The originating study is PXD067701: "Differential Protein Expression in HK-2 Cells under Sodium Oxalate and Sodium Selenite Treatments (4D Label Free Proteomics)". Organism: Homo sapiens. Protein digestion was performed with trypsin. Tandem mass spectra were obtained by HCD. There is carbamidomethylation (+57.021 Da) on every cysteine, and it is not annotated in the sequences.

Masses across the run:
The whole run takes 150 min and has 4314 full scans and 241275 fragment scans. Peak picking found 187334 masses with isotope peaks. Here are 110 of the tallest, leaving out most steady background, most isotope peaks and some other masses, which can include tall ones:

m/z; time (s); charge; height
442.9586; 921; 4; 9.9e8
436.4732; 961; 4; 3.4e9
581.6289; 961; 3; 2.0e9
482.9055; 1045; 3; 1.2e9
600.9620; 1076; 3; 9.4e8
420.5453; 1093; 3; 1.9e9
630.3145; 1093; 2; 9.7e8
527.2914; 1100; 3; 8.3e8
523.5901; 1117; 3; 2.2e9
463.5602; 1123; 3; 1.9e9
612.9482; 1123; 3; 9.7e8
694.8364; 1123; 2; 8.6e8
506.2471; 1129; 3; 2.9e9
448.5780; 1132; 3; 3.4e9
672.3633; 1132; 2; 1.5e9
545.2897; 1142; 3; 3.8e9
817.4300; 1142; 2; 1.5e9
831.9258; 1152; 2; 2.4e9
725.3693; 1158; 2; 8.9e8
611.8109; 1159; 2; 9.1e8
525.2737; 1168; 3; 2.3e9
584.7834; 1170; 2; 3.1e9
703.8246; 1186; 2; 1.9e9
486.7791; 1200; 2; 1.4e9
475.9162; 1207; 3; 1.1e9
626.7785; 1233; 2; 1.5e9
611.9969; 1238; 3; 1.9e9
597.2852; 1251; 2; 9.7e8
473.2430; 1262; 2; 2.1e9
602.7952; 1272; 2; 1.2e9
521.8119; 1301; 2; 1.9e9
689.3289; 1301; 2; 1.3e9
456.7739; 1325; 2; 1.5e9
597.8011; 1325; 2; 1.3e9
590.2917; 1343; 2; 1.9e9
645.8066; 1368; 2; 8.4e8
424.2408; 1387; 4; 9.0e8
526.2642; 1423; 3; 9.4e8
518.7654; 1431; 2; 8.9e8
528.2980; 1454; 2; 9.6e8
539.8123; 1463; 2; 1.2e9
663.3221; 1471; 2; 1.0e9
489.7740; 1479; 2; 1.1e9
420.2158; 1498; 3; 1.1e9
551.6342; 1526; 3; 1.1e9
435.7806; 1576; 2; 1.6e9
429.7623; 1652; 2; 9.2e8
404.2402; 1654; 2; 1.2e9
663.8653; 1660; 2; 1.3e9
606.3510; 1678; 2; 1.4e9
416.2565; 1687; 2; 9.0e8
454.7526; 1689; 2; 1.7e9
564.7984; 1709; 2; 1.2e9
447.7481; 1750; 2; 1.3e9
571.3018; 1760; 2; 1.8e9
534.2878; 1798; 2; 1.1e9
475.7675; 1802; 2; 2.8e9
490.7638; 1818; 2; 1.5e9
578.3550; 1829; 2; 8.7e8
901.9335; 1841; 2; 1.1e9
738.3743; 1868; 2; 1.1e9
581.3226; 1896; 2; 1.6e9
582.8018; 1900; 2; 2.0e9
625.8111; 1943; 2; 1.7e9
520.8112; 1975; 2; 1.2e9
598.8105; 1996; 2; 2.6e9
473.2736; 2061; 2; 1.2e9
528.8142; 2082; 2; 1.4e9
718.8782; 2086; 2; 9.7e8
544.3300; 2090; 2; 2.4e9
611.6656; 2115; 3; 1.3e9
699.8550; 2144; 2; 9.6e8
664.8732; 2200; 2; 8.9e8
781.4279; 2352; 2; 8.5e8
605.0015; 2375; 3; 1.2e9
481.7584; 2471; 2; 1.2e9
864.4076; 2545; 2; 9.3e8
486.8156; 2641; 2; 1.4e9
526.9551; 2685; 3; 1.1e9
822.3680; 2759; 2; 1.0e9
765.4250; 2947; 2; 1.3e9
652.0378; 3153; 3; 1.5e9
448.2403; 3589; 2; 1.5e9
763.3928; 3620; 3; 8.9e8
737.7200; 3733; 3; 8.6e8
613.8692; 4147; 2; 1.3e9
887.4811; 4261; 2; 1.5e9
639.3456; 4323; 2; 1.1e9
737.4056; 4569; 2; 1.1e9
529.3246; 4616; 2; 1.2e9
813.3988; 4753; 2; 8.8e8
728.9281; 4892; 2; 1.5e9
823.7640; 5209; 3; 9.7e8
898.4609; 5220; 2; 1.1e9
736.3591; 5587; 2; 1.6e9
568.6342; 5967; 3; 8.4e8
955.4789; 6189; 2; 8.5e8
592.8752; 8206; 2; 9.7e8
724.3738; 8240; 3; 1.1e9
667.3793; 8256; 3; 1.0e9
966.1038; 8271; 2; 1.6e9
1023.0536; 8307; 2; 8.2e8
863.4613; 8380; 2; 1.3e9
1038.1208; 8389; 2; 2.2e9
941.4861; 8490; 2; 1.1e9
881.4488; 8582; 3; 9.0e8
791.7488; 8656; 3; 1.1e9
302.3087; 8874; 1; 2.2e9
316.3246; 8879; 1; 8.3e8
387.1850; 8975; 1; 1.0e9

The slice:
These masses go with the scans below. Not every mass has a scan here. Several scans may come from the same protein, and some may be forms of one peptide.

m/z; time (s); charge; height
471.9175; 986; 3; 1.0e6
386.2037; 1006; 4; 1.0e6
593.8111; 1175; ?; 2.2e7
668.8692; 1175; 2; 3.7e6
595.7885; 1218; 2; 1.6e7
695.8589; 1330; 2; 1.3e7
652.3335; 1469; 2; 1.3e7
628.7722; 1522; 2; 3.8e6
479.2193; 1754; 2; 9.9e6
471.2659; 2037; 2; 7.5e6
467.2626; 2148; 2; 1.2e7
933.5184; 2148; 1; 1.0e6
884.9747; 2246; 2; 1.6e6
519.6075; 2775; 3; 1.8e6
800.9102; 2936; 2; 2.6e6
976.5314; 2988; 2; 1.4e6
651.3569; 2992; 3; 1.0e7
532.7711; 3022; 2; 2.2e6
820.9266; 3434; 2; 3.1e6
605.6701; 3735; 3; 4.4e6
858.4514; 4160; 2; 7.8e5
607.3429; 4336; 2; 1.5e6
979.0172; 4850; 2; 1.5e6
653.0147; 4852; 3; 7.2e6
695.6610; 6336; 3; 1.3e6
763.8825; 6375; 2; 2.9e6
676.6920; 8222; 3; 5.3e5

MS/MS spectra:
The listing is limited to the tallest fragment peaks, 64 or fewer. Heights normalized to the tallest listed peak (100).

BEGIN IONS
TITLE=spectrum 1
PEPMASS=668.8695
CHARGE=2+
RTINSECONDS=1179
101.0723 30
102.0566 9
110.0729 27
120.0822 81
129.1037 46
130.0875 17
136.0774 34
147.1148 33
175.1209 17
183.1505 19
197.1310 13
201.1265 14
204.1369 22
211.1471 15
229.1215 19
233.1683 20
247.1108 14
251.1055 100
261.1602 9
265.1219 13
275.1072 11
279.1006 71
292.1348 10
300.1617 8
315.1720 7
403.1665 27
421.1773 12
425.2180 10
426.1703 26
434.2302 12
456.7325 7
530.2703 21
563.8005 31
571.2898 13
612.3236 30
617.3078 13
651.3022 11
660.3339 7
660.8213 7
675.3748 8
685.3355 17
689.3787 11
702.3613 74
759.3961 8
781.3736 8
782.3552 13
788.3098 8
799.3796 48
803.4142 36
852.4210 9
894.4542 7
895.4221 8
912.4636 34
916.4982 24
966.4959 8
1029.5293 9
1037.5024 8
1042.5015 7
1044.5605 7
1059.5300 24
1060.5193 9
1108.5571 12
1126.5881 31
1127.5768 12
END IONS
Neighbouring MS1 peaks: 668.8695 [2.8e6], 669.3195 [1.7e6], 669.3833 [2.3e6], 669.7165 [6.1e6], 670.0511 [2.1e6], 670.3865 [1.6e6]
Peak assignments:
mz,ion
147.1148,y1 +K
675.3748,y7
1029.5293,y10 +PEQ
1126.5881,y11 +P
563.8005,y11^2+
612.3236,y12^2+ +P
211.1471,b2 +LP
129.1037,y1-H2O
130.0875,y1-NH3
1108.5571,y11-H2O
1059.5300,b11-H2O
1060.5193,b11-NH3
183.1505,a2
101.0723,Q immonium
102.0566,E immonium
What it could be:
1. LPPPEQPSSGSLK: 0.99
Source protein: RNA-binding protein 26 (RBM26, Q5T8P6)

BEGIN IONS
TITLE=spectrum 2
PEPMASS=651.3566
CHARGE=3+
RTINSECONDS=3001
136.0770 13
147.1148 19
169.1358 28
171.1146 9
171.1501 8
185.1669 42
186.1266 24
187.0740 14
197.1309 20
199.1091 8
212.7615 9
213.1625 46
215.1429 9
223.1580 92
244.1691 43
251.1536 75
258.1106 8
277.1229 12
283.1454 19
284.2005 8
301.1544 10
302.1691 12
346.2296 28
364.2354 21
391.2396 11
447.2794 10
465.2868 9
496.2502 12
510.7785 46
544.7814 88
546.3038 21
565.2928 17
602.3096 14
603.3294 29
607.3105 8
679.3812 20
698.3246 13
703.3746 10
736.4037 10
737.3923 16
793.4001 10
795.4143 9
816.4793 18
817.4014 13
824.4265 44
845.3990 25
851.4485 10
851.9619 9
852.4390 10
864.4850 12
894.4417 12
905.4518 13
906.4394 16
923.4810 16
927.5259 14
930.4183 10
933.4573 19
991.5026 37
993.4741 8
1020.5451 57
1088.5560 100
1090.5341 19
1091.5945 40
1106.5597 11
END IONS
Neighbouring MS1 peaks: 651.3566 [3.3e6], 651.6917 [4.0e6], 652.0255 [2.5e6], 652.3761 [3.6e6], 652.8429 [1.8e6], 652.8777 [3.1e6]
Peak assignments:
mz,ion
147.1148,y1 +K
244.1691,y2 +P
391.2396,y3 +F
607.3105,y5 +SE
793.4001,y6 +W
894.4417,y7 +T
991.5026,y8 +P
496.2502,y8^2+
1088.5560,y9 +P
544.7814,y9^2+
851.4485,y15^2+
251.1536,b2 +HI
364.2354,b3 +I
465.2868,b4 +T
679.3812,b6 +VD
736.4037,b7 +G
864.4850,b8 +K
346.2296,b3-H2O
447.2794,b4-H2O
223.1580,a2
171.1146,int(PT-CO)
186.1266,int(GK)
197.1309,int(IT-H2O)
199.1091,int(PT)
215.1429,int(IT)
277.1229,int(EF)
301.1544,int(DGK)
698.3246,int(PPTWSE)
What it could be:
1. HIITVDGKPPTWSEFPK: 0.99
Source protein: Fatty acid CoA ligase Acsl3 (ACSL3, O95573)

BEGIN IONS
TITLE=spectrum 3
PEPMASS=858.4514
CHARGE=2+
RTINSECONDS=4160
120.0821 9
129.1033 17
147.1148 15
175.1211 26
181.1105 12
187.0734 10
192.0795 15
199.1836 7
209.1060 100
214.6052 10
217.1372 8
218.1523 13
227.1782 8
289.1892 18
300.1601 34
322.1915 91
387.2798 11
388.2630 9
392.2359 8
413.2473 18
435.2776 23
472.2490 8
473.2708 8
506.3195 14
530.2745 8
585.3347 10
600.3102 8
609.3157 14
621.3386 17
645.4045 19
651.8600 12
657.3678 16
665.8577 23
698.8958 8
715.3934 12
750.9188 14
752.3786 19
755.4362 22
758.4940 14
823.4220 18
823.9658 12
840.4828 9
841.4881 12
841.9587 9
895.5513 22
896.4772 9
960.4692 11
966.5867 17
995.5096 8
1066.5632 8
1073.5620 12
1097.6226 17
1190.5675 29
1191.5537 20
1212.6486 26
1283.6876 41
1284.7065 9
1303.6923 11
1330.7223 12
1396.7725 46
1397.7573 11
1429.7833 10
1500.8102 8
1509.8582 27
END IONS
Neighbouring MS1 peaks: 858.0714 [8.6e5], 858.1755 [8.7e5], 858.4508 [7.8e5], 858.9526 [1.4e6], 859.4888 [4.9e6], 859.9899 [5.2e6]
Peak assignments:
mz,ion
147.1148,y1 +K
530.2745,y4 +GYY
1190.5675,y11
187.0734,b2 +GE
300.1601,b3 +I
413.2473,b4 +L
129.1033,y1-H2O
What it could be:
1. GEILIGGQSVTMGYYK: 0.90
Source protein: Fatty acid CoA ligase Acsl3 (ACSL3, O95573)

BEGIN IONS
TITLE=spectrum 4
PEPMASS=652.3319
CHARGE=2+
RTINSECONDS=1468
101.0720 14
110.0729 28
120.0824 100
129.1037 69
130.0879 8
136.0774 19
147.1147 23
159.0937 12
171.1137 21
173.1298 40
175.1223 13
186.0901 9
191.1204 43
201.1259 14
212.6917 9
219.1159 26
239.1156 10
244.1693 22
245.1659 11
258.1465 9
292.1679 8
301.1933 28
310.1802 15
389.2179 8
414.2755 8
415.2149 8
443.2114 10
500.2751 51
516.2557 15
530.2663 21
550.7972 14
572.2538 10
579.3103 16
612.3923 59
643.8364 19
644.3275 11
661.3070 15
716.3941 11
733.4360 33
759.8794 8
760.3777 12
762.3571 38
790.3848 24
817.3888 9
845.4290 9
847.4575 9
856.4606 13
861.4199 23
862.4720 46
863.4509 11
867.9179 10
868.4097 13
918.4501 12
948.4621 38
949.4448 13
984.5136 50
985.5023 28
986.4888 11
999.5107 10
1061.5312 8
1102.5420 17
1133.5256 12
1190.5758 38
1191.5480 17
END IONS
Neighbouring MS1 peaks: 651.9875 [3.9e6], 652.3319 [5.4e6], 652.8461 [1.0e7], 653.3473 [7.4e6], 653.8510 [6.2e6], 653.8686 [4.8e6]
Relative to scan 3, this peptide measures about 412.24 Da lighter. The peaks in common include scan 3's y1, y4 and y11.
Peak assignments:
mz,ion
147.1147,y1 +K
310.1802,y2 +Y
530.2663,y4 +GY
661.3070,y5 +M
762.3571,y6 +T
861.4199,y7 +V
948.4621,y8 +S
1133.5256,y10 +GQ
1190.5758,y11 +G
171.1137,b2 +IG
129.1037,y1-H2O
130.0879,y1-NH3
292.1679,y2-H2O
101.0720,Q immonium
136.0774,Y immonium
What it could be:
1. IGGQSVTMGYYK: 0.99
Source protein: Fatty acid CoA ligase Acsl3 (ACSL3, O95573)

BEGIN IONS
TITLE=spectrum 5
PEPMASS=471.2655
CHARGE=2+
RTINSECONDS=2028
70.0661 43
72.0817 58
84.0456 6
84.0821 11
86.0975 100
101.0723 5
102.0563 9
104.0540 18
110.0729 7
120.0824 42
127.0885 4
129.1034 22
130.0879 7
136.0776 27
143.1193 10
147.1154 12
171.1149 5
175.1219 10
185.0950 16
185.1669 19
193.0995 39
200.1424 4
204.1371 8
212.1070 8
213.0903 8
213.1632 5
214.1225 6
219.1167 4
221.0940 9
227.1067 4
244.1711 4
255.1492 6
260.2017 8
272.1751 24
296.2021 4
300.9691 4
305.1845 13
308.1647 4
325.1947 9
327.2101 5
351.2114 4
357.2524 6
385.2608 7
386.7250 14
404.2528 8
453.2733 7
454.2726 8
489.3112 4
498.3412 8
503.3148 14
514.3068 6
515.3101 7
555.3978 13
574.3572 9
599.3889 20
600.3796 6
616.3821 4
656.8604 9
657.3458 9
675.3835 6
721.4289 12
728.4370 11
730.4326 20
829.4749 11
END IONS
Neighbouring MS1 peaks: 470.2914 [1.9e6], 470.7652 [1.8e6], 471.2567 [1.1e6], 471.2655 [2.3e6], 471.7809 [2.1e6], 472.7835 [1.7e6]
Peak assignments:
mz,ion
147.1154,y1 +K
204.1371,y2 +G
305.1845,y3 +T
404.2528,y4 +V
503.3148,y5 +V
574.3572,y6 +A
721.4289,y7 +F
221.0940,b2 +GY
129.1034,y1-H2O
130.0879,y1-NH3
193.0995,a2
72.0817,V immonium
84.0821,K-NH3 immonium
120.0824,F immonium
136.0776,Y immonium
What it could be:
1. GYFAVVTGK: 0.98
Source protein: Dynamin-like GTPase OPA1, mitochondrial (OPA1, O60313)

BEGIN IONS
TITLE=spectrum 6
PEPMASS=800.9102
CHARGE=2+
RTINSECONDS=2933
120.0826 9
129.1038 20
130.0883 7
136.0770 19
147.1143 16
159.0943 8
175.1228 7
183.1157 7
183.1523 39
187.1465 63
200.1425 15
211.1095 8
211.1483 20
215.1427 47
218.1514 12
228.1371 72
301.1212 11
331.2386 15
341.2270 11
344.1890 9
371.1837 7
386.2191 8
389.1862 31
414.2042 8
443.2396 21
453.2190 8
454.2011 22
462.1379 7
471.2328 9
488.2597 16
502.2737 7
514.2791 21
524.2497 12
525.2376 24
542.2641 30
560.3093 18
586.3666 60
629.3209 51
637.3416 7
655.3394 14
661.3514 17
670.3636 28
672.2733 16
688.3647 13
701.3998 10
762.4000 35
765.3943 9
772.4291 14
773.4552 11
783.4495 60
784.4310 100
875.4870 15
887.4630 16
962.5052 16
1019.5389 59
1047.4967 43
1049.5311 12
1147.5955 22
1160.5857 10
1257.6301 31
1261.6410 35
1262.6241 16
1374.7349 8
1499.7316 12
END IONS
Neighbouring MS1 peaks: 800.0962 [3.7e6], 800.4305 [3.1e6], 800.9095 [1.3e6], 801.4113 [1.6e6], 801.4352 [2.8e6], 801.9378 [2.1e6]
Peak assignments:
mz,ion
147.1143,y1 +K
218.1514,y2 +A
331.2386,y3 +L
586.3666,y6 +PSA
701.3998,y7 +D
772.4291,y8 +A
887.4630,y9 +D
1047.4967,y10 +C
524.2497,y10^2+
1160.5857,y11 +I
1257.6301,y12 +P
629.3209,y12^2+
1499.7316,y14 +LE
215.1427,b2 +TL
344.1890,b3 +E
129.1038,y1-H2O
130.0883,y1-NH3
200.1425,y2-H2O
187.1465,a2
462.1379,int(CDAD)
672.2733,int(PICDAD)
What it could be:
1. TLEPICDADPSALAK: 0.99
Source protein: RNA-binding protein 26 (RBM26, Q5T8P6)

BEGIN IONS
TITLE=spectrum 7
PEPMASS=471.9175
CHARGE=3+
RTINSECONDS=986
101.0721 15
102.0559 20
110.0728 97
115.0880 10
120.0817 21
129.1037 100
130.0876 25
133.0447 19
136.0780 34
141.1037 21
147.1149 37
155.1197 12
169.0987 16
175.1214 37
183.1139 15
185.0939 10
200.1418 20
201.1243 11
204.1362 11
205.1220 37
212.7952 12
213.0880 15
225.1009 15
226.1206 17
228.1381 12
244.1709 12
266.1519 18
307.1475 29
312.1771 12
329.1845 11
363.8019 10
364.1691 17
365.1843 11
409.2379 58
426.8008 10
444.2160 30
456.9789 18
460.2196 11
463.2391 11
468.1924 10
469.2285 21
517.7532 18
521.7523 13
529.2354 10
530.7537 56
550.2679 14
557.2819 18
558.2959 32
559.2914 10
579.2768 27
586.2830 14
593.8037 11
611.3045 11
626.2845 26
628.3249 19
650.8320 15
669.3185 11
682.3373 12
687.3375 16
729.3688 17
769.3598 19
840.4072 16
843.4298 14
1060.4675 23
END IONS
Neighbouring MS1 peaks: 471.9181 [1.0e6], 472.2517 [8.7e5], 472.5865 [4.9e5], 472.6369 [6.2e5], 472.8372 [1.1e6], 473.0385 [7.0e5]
Peak assignments:
mz,ion
147.1149,y1 +K
307.1475,y2 +C
557.2819,y4 +LH
628.3249,y5 +A
729.3688,y6 +T
365.1843,y6^2+
593.8037,y10^2+
650.8320,y11^2+ +N
228.1381,b2 +IN
586.2830,b5 +KDD
129.1037,y1-H2O
130.0876,y1-NH3
611.3045,y5-NH3
463.2391,y8-H2O^2+
769.3598,b7-NH3
840.4072,b8-NH3
200.1418,a2
110.0728,H immonium
133.0447,C(cam) immonium
What it could be:
1. INKDDVTALHCK: 0.99
Source protein: Signal recognition particle subunit SRP72 (SRP72, O76094)

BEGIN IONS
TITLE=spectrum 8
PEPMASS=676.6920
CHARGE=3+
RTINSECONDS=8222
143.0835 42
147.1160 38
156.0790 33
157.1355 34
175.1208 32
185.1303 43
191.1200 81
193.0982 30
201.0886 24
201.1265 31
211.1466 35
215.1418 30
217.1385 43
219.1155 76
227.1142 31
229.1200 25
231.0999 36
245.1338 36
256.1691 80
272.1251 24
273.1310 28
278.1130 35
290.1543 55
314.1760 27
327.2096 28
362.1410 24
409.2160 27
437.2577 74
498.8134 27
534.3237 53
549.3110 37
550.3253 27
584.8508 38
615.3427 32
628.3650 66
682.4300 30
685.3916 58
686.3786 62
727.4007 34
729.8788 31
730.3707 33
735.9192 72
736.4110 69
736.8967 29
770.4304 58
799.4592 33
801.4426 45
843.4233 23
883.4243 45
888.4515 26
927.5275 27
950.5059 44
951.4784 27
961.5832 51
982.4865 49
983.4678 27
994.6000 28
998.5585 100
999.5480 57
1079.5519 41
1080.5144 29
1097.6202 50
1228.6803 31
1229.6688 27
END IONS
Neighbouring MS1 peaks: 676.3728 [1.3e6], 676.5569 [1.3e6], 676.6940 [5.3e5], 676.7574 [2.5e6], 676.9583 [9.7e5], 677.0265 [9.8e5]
Peak assignments:
mz,ion
156.0790,y1 +H
227.1142,y2 +A
437.2577,y4 +PL
770.4304,y7 +GYL
211.1466,b2 +IP
883.4243,b8
982.4865,b9 +V
What it could be:
1. IPELGEEDVYIGYLPLAH: 0.90
Source protein: Fatty acid CoA ligase Acsl3 (ACSL3, O95573)

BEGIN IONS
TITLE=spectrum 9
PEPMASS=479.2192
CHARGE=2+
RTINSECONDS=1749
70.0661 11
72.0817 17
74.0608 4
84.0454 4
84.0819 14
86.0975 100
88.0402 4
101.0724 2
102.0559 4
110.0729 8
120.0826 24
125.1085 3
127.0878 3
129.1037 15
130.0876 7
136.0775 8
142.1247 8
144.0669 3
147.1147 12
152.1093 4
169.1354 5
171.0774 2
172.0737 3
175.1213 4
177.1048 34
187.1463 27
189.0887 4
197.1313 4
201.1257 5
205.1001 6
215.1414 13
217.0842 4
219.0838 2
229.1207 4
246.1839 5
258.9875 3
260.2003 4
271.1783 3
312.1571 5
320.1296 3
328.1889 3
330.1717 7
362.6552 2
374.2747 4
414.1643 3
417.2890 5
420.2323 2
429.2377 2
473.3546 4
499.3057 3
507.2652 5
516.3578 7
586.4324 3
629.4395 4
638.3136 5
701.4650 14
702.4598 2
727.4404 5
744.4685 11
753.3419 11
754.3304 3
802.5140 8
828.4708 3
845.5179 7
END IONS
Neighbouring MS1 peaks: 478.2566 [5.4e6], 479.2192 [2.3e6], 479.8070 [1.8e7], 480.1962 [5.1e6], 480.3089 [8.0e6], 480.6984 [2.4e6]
Peak assignments:
mz,ion
147.1147,y1 +K
260.2003,y2 +I
420.2323,y3 +C
507.2652,y4 +S
638.3136,y5 +M
753.3419,y6 +D
205.1001,b2 +GF
320.1296,b3 +D
129.1037,y1-H2O
130.0876,y1-NH3
177.1048,a2
84.0819,K-NH3 immonium
86.0975,L/I immonium
88.0402,D immonium
120.0826,F immonium
What it could be:
1. GFDMSCIK: 0.90
Source protein: Protein arginine N-methyltransferase 1 (PRMT1, Q99873)

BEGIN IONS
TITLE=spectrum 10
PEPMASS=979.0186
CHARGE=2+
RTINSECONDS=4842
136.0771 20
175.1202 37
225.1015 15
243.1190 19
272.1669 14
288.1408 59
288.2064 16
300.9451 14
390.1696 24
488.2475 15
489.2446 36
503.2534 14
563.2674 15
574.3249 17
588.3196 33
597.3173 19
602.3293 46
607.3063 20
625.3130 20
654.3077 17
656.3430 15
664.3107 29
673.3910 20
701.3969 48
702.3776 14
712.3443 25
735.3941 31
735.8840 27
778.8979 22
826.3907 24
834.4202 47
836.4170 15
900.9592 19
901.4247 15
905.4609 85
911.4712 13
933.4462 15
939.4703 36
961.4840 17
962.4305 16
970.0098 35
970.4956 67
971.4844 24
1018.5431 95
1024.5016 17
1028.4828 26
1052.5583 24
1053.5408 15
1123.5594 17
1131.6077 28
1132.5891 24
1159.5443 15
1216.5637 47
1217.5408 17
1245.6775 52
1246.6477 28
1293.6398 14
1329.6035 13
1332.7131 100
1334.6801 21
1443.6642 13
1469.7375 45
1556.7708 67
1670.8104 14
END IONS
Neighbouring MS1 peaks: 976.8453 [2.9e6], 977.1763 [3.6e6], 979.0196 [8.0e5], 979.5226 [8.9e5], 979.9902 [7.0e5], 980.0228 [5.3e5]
Peak assignments:
mz,ion
175.1202,y1 +R
563.2674,y5
664.3107,y6 +T
834.4202,y8 +GI
905.4609,y9 +A
1018.5431,y10 +I
1131.6077,y11 +I
1245.6775,y12 +N
1332.7131,y13 +S
1469.7375,y14 +H
735.3941,y14^2+
1556.7708,y15 +S
778.8979,y15^2+
900.9592,y17^2+ +MI
288.1408,b3 +GVM
488.2475,b5 +IS
625.3130,b6 +H
712.3443,b7 +S
826.3907,b8 +N
939.4703,b9 +I
1052.5583,b10 +I
607.3063,b6-H2O
597.3173,a6
970.0098,prec-H2O^2+
970.4956,prec-NH3^2+
What it could be:
1. GVMISHSNIIAGITGMAER: 0.99
Source protein: Fatty acid CoA ligase Acsl3 (ACSL3, O95573)

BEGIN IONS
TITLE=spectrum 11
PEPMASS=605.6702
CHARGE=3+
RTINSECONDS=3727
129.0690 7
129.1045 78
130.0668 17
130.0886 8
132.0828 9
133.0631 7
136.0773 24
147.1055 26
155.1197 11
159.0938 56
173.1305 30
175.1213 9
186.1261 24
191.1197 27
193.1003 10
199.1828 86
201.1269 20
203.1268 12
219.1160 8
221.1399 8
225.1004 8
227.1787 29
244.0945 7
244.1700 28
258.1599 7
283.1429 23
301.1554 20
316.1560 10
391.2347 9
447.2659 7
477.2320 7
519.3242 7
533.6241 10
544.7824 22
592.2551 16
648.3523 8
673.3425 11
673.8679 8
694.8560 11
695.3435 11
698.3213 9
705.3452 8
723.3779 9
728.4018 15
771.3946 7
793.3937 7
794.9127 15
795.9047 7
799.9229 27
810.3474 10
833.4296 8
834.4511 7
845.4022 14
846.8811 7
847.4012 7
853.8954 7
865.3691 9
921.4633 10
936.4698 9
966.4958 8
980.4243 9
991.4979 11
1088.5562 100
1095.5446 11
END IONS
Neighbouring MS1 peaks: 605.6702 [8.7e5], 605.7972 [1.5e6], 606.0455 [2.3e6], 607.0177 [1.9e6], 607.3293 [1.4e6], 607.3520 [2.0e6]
Relative to scan 2, this peptide measures about 137.06 Da lighter. Shared peaks include that scan's y2, y3, y6, y8, y9 and y9^2+. Moved by the same mass: scan 2's b3 to 227.1787 (b2 here).
Peak assignments:
mz,ion
244.1700,y2 +PK
391.2347,y3 +F
793.3937,y6 +WSE
991.4979,y8 +PT
1088.5562,y9 +P
544.7824,y9^2+
694.8560,y12^2+ +DGK
794.9127,y14^2+ +TV
227.1787,b2 +II
648.3523,b12^2+
129.1045,y1-H2O
130.0886,y1-NH3
199.1828,a2
301.1554,int(DGK)
316.1560,int(TVD)
698.3213,int(PPTWSE)
159.0938,W immonium
What it could be:
1. IITVDGKPPTWSEFPK: 0.99
Source protein: Fatty acid CoA ligase Acsl3 (ACSL3, O95573)

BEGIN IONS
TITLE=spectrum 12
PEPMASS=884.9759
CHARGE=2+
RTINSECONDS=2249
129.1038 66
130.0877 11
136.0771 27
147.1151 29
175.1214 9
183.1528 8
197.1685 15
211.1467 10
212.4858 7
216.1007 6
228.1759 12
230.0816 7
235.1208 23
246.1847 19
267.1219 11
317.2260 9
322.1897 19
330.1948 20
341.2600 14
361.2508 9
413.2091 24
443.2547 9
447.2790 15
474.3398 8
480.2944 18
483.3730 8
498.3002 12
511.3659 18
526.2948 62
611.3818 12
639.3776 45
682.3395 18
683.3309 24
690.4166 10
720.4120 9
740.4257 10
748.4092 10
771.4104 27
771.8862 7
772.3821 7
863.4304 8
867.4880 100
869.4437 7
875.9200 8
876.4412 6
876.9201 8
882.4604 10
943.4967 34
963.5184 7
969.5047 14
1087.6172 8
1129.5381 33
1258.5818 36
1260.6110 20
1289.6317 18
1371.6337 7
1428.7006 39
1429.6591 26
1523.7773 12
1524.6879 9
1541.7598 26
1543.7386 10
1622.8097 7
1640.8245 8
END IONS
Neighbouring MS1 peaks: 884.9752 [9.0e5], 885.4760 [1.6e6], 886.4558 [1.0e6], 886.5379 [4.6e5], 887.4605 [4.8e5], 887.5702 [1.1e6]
Peak assignments:
mz,ion
147.1151,y1 +K
246.1847,y2 +V
317.2260,y3 +A
480.2944,y4 +Y
682.3395,y6 +SD
882.4604,y8 +SI
969.5047,y9 +S
1129.5381,y10 +C
1258.5818,y11 +E
1371.6337,y12 +I
1428.7006,y13 +G
1541.7598,y14 +I
1640.8245,y15 +V
228.1759,b2 +KV
341.2600,b3 +I
511.3659,b5 +GI
1289.6317,b12
1523.7773,b14 +YA
1622.8097,b15 +V
129.1038,y1-H2O
130.0877,y1-NH3
211.1467,b2-NH3
869.4437,b8-H2O
483.3730,a5
876.4412,prec-NH3^2+
136.0771,Y immonium
What it could be:
1. KVIGIECSSISDYAVK: 0.99
Source protein: Protein arginine N-methyltransferase 1 (PRMT1, Q99873)

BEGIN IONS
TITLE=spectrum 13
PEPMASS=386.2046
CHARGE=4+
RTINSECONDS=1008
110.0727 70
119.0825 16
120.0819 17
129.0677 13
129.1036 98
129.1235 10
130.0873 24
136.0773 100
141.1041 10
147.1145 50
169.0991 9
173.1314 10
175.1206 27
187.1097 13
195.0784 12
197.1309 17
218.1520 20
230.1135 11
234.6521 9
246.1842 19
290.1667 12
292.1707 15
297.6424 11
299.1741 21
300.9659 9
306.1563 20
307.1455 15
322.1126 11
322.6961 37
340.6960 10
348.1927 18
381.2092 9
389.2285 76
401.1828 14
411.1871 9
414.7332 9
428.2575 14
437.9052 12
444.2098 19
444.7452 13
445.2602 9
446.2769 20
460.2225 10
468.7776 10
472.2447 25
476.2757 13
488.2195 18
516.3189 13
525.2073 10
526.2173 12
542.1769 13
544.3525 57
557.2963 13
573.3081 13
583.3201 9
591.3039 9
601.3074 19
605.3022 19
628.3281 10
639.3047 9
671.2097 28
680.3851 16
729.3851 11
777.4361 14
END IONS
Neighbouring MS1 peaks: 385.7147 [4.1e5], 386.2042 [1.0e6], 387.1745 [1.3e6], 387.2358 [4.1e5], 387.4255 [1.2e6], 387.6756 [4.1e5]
Relative to scan 7, the neutral mass is about 128.06 Da heavier. The peaks in common include scan 7's y1, y2, y5 and y6.
Peak assignments:
mz,ion
147.1145,y1 +K
307.1455,y2 +C
444.2098,y3 +H
557.2963,y4 +L
628.3281,y5 +A
729.3851,y6 +T
414.7332,y7^2+ +V
472.2447,y8^2+ +D
129.1036,y1-H2O
130.0873,y1-NH3
306.1563,y5-NH3^2+
110.0727,H immonium
What it could be:
1. QINKDDVTALHCK: 0.99
Source protein: Signal recognition particle subunit SRP72 (SRP72, O76094)

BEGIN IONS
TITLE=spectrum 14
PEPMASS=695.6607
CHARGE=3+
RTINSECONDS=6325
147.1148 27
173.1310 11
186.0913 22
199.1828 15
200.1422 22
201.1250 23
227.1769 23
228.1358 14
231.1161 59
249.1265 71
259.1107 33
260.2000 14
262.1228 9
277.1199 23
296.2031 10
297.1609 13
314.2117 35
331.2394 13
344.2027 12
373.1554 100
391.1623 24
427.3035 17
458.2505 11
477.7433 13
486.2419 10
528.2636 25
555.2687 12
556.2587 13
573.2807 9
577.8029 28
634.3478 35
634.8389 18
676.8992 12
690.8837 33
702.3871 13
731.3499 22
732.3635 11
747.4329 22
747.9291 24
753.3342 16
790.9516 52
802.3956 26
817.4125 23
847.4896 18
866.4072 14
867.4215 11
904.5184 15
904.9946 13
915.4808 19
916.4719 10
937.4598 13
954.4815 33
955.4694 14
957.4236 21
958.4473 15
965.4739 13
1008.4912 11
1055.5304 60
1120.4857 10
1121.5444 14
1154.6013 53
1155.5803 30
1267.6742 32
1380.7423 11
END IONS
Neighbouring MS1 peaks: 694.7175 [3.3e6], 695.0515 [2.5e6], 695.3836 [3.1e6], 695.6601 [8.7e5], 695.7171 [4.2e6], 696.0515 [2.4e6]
Against scan 9, this peptide measures about 1127.54 Da heavier. Shared peaks include that scan's y1, y2 and y6.
Peak assignments:
mz,ion
147.1148,y1 +K
260.2000,y2 +I
753.3342,y6
957.4236,y8 +GF
1120.4857,y9 +Y
866.4072,b6
965.4739,b7 +V
556.2587,b8-NH3^2+
What it could be:
1. IHWWENVYGFDMSCIK: 0.90
Source protein: Protein arginine N-methyltransferase 1 (PRMT1, Q99873)

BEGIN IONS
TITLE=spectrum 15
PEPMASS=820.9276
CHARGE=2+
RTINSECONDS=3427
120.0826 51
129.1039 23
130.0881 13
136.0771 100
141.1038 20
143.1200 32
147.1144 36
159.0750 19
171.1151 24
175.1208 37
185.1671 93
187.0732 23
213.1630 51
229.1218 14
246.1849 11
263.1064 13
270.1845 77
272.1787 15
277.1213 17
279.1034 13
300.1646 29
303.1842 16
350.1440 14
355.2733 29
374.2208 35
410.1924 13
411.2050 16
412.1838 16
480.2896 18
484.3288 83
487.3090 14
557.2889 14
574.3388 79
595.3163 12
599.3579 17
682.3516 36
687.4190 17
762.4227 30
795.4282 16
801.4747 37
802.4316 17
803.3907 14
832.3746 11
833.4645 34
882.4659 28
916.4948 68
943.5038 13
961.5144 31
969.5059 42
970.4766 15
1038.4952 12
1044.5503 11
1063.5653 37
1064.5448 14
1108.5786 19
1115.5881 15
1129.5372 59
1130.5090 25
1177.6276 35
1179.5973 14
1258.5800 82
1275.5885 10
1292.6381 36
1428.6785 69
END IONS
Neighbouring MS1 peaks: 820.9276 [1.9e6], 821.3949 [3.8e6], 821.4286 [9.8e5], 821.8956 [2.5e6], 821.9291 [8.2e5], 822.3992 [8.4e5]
Against scan 12, the neutral mass is about 128.10 Da lighter. The peaks in common include that scan's y2, y4, y6, y8, y9, y10, y11 and y13. Moved by the same mass: that scan's b3 to 213.1630 (b2 here).
Peak assignments:
mz,ion
147.1144,y1 +K
246.1849,y2 +V
480.2896,y4 +YA
595.3163,y5 +D
682.3516,y6 +S
795.4282,y7 +I
882.4659,y8 +S
969.5059,y9 +S
1129.5372,y10 +C
1258.5800,y11 +E
1428.6785,y13 +GI
213.1630,b2 +VI
270.1845,b3 +G
129.1039,y1-H2O
130.0881,y1-NH3
185.1671,a2
136.0771,Y immonium
What it could be:
1. VIGIECSSISDYAVK: 0.99
Source protein: Protein arginine N-methyltransferase 1 (PRMT1, Q99873)

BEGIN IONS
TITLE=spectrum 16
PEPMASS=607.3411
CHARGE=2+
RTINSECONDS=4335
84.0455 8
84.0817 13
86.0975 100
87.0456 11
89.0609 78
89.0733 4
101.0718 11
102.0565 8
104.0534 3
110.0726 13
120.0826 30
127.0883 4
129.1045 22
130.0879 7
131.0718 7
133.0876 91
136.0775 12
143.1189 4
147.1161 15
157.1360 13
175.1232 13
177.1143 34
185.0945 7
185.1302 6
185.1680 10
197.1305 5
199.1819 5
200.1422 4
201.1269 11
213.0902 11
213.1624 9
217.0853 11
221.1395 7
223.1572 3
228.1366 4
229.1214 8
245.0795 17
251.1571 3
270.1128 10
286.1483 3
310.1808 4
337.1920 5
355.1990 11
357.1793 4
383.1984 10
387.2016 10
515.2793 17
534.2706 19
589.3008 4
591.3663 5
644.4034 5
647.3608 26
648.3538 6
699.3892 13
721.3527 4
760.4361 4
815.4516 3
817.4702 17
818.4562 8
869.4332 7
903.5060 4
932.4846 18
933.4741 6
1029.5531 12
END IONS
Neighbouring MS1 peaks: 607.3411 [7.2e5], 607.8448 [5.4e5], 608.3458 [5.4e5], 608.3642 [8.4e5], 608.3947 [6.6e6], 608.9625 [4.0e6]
Peak assignments:
mz,ion
175.1232,y1 +R
387.2016,y3 +PD
534.2706,y4 +F
647.3608,y5 +I
760.4361,y6 +L
817.4702,y7 +G
932.4846,y8 +D
1029.5531,y9 +P
515.2793,y9^2+
185.1302,b2 +LA
157.1360,a2
270.1128,int(PDG)
383.1984,int(PDGL)
86.0975,L/I immonium
120.0826,F immonium
What it could be:
1. LAPDGLIFPDR: 0.99
Source protein: Protein arginine N-methyltransferase 1 (PRMT1, Q99873)

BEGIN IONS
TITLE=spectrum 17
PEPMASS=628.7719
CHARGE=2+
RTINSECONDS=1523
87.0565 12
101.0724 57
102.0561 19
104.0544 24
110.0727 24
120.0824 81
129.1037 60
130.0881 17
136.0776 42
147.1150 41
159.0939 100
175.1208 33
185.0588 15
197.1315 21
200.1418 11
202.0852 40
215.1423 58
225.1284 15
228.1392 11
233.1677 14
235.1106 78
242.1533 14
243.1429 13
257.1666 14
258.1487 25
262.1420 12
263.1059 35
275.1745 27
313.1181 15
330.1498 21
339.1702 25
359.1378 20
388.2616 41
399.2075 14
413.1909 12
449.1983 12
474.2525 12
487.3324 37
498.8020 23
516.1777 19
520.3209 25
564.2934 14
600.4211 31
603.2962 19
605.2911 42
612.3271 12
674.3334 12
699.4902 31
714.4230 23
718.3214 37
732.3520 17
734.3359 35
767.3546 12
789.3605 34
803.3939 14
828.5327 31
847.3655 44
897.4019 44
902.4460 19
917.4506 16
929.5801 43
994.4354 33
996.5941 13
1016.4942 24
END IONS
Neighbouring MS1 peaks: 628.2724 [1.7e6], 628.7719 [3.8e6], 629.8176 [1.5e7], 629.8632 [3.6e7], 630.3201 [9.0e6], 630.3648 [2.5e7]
Peak assignments:
mz,ion
175.1208,y1 +R
474.2525,y4 +NGQ
603.2962,y5 +E
718.3214,y6 +D
847.3655,y7 +E
994.4354,y8 +F
263.1059,b2 +DF
235.1106,a2
87.0565,N immonium
101.0724,Q immonium
102.0561,E immonium
120.0824,F immonium
What it could be:
1. DFFEDENGQR: 0.90
Source protein: Fatty acid CoA ligase Acsl3 (ACSL3, O95573)

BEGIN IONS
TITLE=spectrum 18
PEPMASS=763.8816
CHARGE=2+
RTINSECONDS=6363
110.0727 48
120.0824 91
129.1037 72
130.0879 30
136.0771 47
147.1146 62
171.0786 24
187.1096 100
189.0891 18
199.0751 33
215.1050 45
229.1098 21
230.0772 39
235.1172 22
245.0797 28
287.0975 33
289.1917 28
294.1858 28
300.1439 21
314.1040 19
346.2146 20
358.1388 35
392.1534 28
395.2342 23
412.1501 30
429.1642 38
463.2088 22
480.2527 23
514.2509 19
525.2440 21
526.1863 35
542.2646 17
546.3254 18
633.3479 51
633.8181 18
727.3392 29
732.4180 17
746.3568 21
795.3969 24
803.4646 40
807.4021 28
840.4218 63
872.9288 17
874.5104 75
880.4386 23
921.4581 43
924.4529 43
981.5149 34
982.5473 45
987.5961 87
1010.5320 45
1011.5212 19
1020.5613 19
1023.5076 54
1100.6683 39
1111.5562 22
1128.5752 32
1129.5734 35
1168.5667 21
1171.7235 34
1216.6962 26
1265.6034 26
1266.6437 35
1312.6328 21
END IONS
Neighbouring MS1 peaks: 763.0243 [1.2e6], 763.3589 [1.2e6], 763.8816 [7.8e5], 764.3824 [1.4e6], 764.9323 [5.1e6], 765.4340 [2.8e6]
Peak assignments:
mz,ion
147.1146,y1 +K
289.1917,y3 +AA
727.3392,y6 +CMF
840.4218,y7 +L
1010.5320,y9 +GI
1111.5562,y10 +T
1312.6328,y13 +GSG
215.1050,b2 +DV
129.1037,y1-H2O
130.0879,y1-NH3
187.1096,a2
120.0824,F immonium
What it could be:
1. DVGSGTGILCMFAAK: 0.99
Source protein: Protein arginine N-methyltransferase 1 (PRMT1, Q99873)

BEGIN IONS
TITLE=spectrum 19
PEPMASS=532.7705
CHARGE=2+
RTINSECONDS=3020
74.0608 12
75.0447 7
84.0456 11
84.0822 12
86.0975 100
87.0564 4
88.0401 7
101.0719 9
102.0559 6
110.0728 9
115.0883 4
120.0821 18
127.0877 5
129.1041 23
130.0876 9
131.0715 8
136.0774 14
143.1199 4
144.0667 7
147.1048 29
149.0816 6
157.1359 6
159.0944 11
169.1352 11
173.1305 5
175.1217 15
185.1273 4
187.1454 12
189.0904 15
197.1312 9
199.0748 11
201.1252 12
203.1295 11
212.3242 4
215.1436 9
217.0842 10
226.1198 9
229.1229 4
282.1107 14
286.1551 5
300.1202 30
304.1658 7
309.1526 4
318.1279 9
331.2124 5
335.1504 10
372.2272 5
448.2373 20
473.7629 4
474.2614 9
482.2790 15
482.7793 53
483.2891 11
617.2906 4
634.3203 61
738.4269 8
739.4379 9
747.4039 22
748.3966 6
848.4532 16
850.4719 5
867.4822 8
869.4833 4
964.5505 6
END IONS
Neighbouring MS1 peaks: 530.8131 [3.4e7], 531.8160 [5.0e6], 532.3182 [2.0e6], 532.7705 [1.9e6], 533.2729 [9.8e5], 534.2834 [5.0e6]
Peak assignments:
mz,ion
175.1217,y1 +R
335.1504,y2 +C
448.2373,y3 +L
634.3203,y4 +W
747.4039,y5 +L
848.4532,y6 +T
217.0842,b2 +DT
318.1279,b3 +T
617.2906,b5 +LW
309.1526,y4-NH3^2+
199.0748,b2-H2O
300.1202,b3-H2O
88.0401,a1
189.0904,a2
74.0608,T immonium
86.0975,L/I immonium
159.0944,W immonium
What it could be:
1. DTTLWLCR: 0.99
Source protein: Pyridoxal-dependent decarboxylase domain-containing protein 1 (PDXDC1, Q6P996) (or a close relative)

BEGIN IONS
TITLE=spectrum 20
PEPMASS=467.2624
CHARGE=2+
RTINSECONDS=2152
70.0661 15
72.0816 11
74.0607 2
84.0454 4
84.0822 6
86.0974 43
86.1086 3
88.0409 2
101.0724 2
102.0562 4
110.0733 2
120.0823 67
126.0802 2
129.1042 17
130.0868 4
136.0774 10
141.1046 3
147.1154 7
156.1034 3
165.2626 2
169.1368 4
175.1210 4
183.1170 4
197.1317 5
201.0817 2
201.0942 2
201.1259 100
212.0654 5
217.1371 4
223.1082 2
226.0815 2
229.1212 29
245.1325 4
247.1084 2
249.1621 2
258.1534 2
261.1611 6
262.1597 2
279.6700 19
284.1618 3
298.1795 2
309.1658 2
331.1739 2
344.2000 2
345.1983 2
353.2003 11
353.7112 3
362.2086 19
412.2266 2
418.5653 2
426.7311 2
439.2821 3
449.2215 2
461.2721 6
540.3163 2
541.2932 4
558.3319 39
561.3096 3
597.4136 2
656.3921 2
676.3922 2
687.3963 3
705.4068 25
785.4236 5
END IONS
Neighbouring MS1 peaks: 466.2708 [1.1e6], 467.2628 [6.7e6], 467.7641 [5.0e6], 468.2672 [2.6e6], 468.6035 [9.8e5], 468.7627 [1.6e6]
Peak assignments:
mz,ion
147.1154,y1 +K
261.1611,y2 +N
362.2086,y3 +T
461.2721,y4 +V
558.3319,y5 +P
279.6700,y5^2+
705.4068,y6 +F
353.2003,y6^2+
229.1212,b2 +DI
129.1042,y1-H2O
130.0868,y1-NH3
540.3163,y5-H2O
687.3963,y6-H2O
344.2000,y6-H2O^2+
88.0409,a1
201.1259,a2
169.1368,int(PV-CO)
197.1317,int(PV)
217.1371,int(FP-CO)
245.1325,int(FP)
298.1795,int(PVT)
412.2266,int(PVTN)
70.0661,P immonium
72.0816,V immonium
74.0607,T immonium
84.0822,K-NH3 immonium
86.0974,L/I immonium
120.0823,F immonium
What it could be:
1. DIFPVTNK: 0.99
Source protein: Inactive C-alpha-formylglycine-generating enzyme 2 (SUMF2, Q8NBJ7)

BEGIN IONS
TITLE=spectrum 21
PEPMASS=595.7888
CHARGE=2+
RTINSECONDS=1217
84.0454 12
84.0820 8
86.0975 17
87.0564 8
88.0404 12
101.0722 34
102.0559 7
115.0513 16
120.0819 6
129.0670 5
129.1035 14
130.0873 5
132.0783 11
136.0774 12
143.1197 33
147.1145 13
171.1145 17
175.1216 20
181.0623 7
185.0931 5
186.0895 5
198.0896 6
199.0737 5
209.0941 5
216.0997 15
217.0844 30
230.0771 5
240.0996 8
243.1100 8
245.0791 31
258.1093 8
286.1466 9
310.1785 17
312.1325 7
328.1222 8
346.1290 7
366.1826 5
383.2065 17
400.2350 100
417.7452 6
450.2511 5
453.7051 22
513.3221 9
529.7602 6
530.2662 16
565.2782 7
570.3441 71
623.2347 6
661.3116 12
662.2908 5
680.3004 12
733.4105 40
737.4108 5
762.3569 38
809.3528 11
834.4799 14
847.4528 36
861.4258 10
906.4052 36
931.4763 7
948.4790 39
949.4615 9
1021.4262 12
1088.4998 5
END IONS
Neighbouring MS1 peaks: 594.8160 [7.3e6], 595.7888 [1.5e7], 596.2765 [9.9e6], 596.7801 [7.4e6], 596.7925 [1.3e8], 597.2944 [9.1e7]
Against scan 4, this peptide measures about 113.09 Da lighter. The peaks in common include scan 4's y1, y2, y5, y6 and y7.
Peak assignments:
mz,ion
147.1145,y1 +K
310.1785,y2 +Y
661.3116,y5 +MGY
762.3569,y6 +T
861.4258,y7 +V
115.0513,b2 +GG
243.1100,b3 +Q
530.2662,b6 +SVT
129.1035,y1-H2O
130.0873,y1-NH3
529.7602,y9-H2O^2+
312.1325,b4-H2O
87.0564,a2
84.0454,Q-NH3 immonium
84.0820,K-NH3 immonium
101.0722,Q immonium
136.0774,Y immonium
What it could be:
1. GGQSVTMGYYK: 0.99
Source protein: Fatty acid CoA ligase Acsl3 (ACSL3, O95573)

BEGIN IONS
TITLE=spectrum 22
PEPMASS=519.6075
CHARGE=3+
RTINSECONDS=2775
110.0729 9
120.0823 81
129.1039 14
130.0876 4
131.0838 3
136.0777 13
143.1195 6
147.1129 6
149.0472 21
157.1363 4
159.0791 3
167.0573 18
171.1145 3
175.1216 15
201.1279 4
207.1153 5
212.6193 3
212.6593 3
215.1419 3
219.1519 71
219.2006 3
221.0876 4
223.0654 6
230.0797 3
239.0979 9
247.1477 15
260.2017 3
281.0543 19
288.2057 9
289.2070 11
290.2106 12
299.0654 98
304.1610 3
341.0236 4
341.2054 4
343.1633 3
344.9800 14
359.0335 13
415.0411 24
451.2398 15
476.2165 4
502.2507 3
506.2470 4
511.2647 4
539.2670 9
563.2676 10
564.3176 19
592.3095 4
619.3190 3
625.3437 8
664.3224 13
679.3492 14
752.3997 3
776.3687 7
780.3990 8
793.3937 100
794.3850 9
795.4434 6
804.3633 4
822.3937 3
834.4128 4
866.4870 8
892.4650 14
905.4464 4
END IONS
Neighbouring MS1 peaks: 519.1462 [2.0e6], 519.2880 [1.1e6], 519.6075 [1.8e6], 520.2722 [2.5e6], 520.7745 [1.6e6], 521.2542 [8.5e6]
Compared with scan 10, the neutral mass is about 400.22 Da lighter. Recurring here: that scan's y1, y5, y6, y8 and y9.
Peak assignments:
mz,ion
175.1216,y1 +R
304.1610,y2 +E
506.2470,y4 +MA
563.2676,y5 +G
664.3224,y6 +T
834.4128,y8 +GI
905.4464,y9 +A
539.2670,b5
780.3990,b8 +IAG
511.2647,a5
110.0729,H immonium
What it could be:
1. SHSNIIAGITGMAER: 0.80
2. other: 0.20
Source protein: Fatty acid CoA ligase Acsl3 (ACSL3, O95573), if the peptide is right

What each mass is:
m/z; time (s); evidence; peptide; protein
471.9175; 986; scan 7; INKDDVTALHCK; SRP72
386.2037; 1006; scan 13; QINKDDVTALHCK; SRP72
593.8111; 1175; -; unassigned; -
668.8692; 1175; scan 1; LPPPEQPSSGSLK; RBM26
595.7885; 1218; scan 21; GGQSVTMGYYK; ACSL3
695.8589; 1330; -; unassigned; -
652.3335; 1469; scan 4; IGGQSVTMGYYK; ACSL3
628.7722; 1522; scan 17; DFFEDENGQR; ACSL3
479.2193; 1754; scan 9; GFDMSCIK; PRMT1
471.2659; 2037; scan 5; GYFAVVTGK; OPA1
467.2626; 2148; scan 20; DIFPVTNK; SUMF2
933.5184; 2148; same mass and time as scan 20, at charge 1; DIFPVTNK; SUMF2
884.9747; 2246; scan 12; KVIGIECSSISDYAVK; PRMT1
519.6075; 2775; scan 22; SHSNIIAGITGMAER (uncertain); ACSL3, if the peptide is right
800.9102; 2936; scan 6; TLEPICDADPSALAK; RBM26
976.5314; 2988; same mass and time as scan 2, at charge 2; HIITVDGKPPTWSEFPK; ACSL3
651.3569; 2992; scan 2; HIITVDGKPPTWSEFPK; ACSL3
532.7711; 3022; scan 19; DTTLWLCR; PDXDC1 (or a close relative)
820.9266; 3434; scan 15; VIGIECSSISDYAVK; PRMT1
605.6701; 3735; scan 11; IITVDGKPPTWSEFPK; ACSL3
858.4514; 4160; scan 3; GEILIGGQSVTMGYYK; ACSL3
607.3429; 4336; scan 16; LAPDGLIFPDR; PRMT1
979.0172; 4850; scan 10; GVMISHSNIIAGITGMAER; ACSL3
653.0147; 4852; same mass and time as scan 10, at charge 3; GVMISHSNIIAGITGMAER; ACSL3
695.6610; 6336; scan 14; IHWWENVYGFDMSCIK; PRMT1
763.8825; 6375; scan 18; DVGSGTGILCMFAAK; PRMT1
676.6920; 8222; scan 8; IPELGEEDVYIGYLPLAH; ACSL3

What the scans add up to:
- Scans 1 and 6: 2 peptides of RNA-binding protein 26 (RBM26, Q5T8P6). These scans cover residues 20-34 and 82-94 of its 1007 residues.
- Scans 2, 3, 4, 8, 10, 11, 17 and 21: 8 peptides of Fatty acid CoA ligase Acsl3 (ACSL3, O95573). These scans cover residues 233-249, 296-332, 526-541 and 549-558 of its 720 residues. Scan 22 may belong here too.
- Scans 7 and 13: 2 peptides of Signal recognition particle subunit SRP72 (SRP72, O76094). These scans cover residues 39-51 of its 671 residues.
- Scans 9, 12, 14, 15, 16 and 18: 6 peptides of Protein arginine N-methyltransferase 1 (PRMT1, Q99873). These scans cover residues 94-108, 113-128, 185-195 and 213-228 of its 371 residues.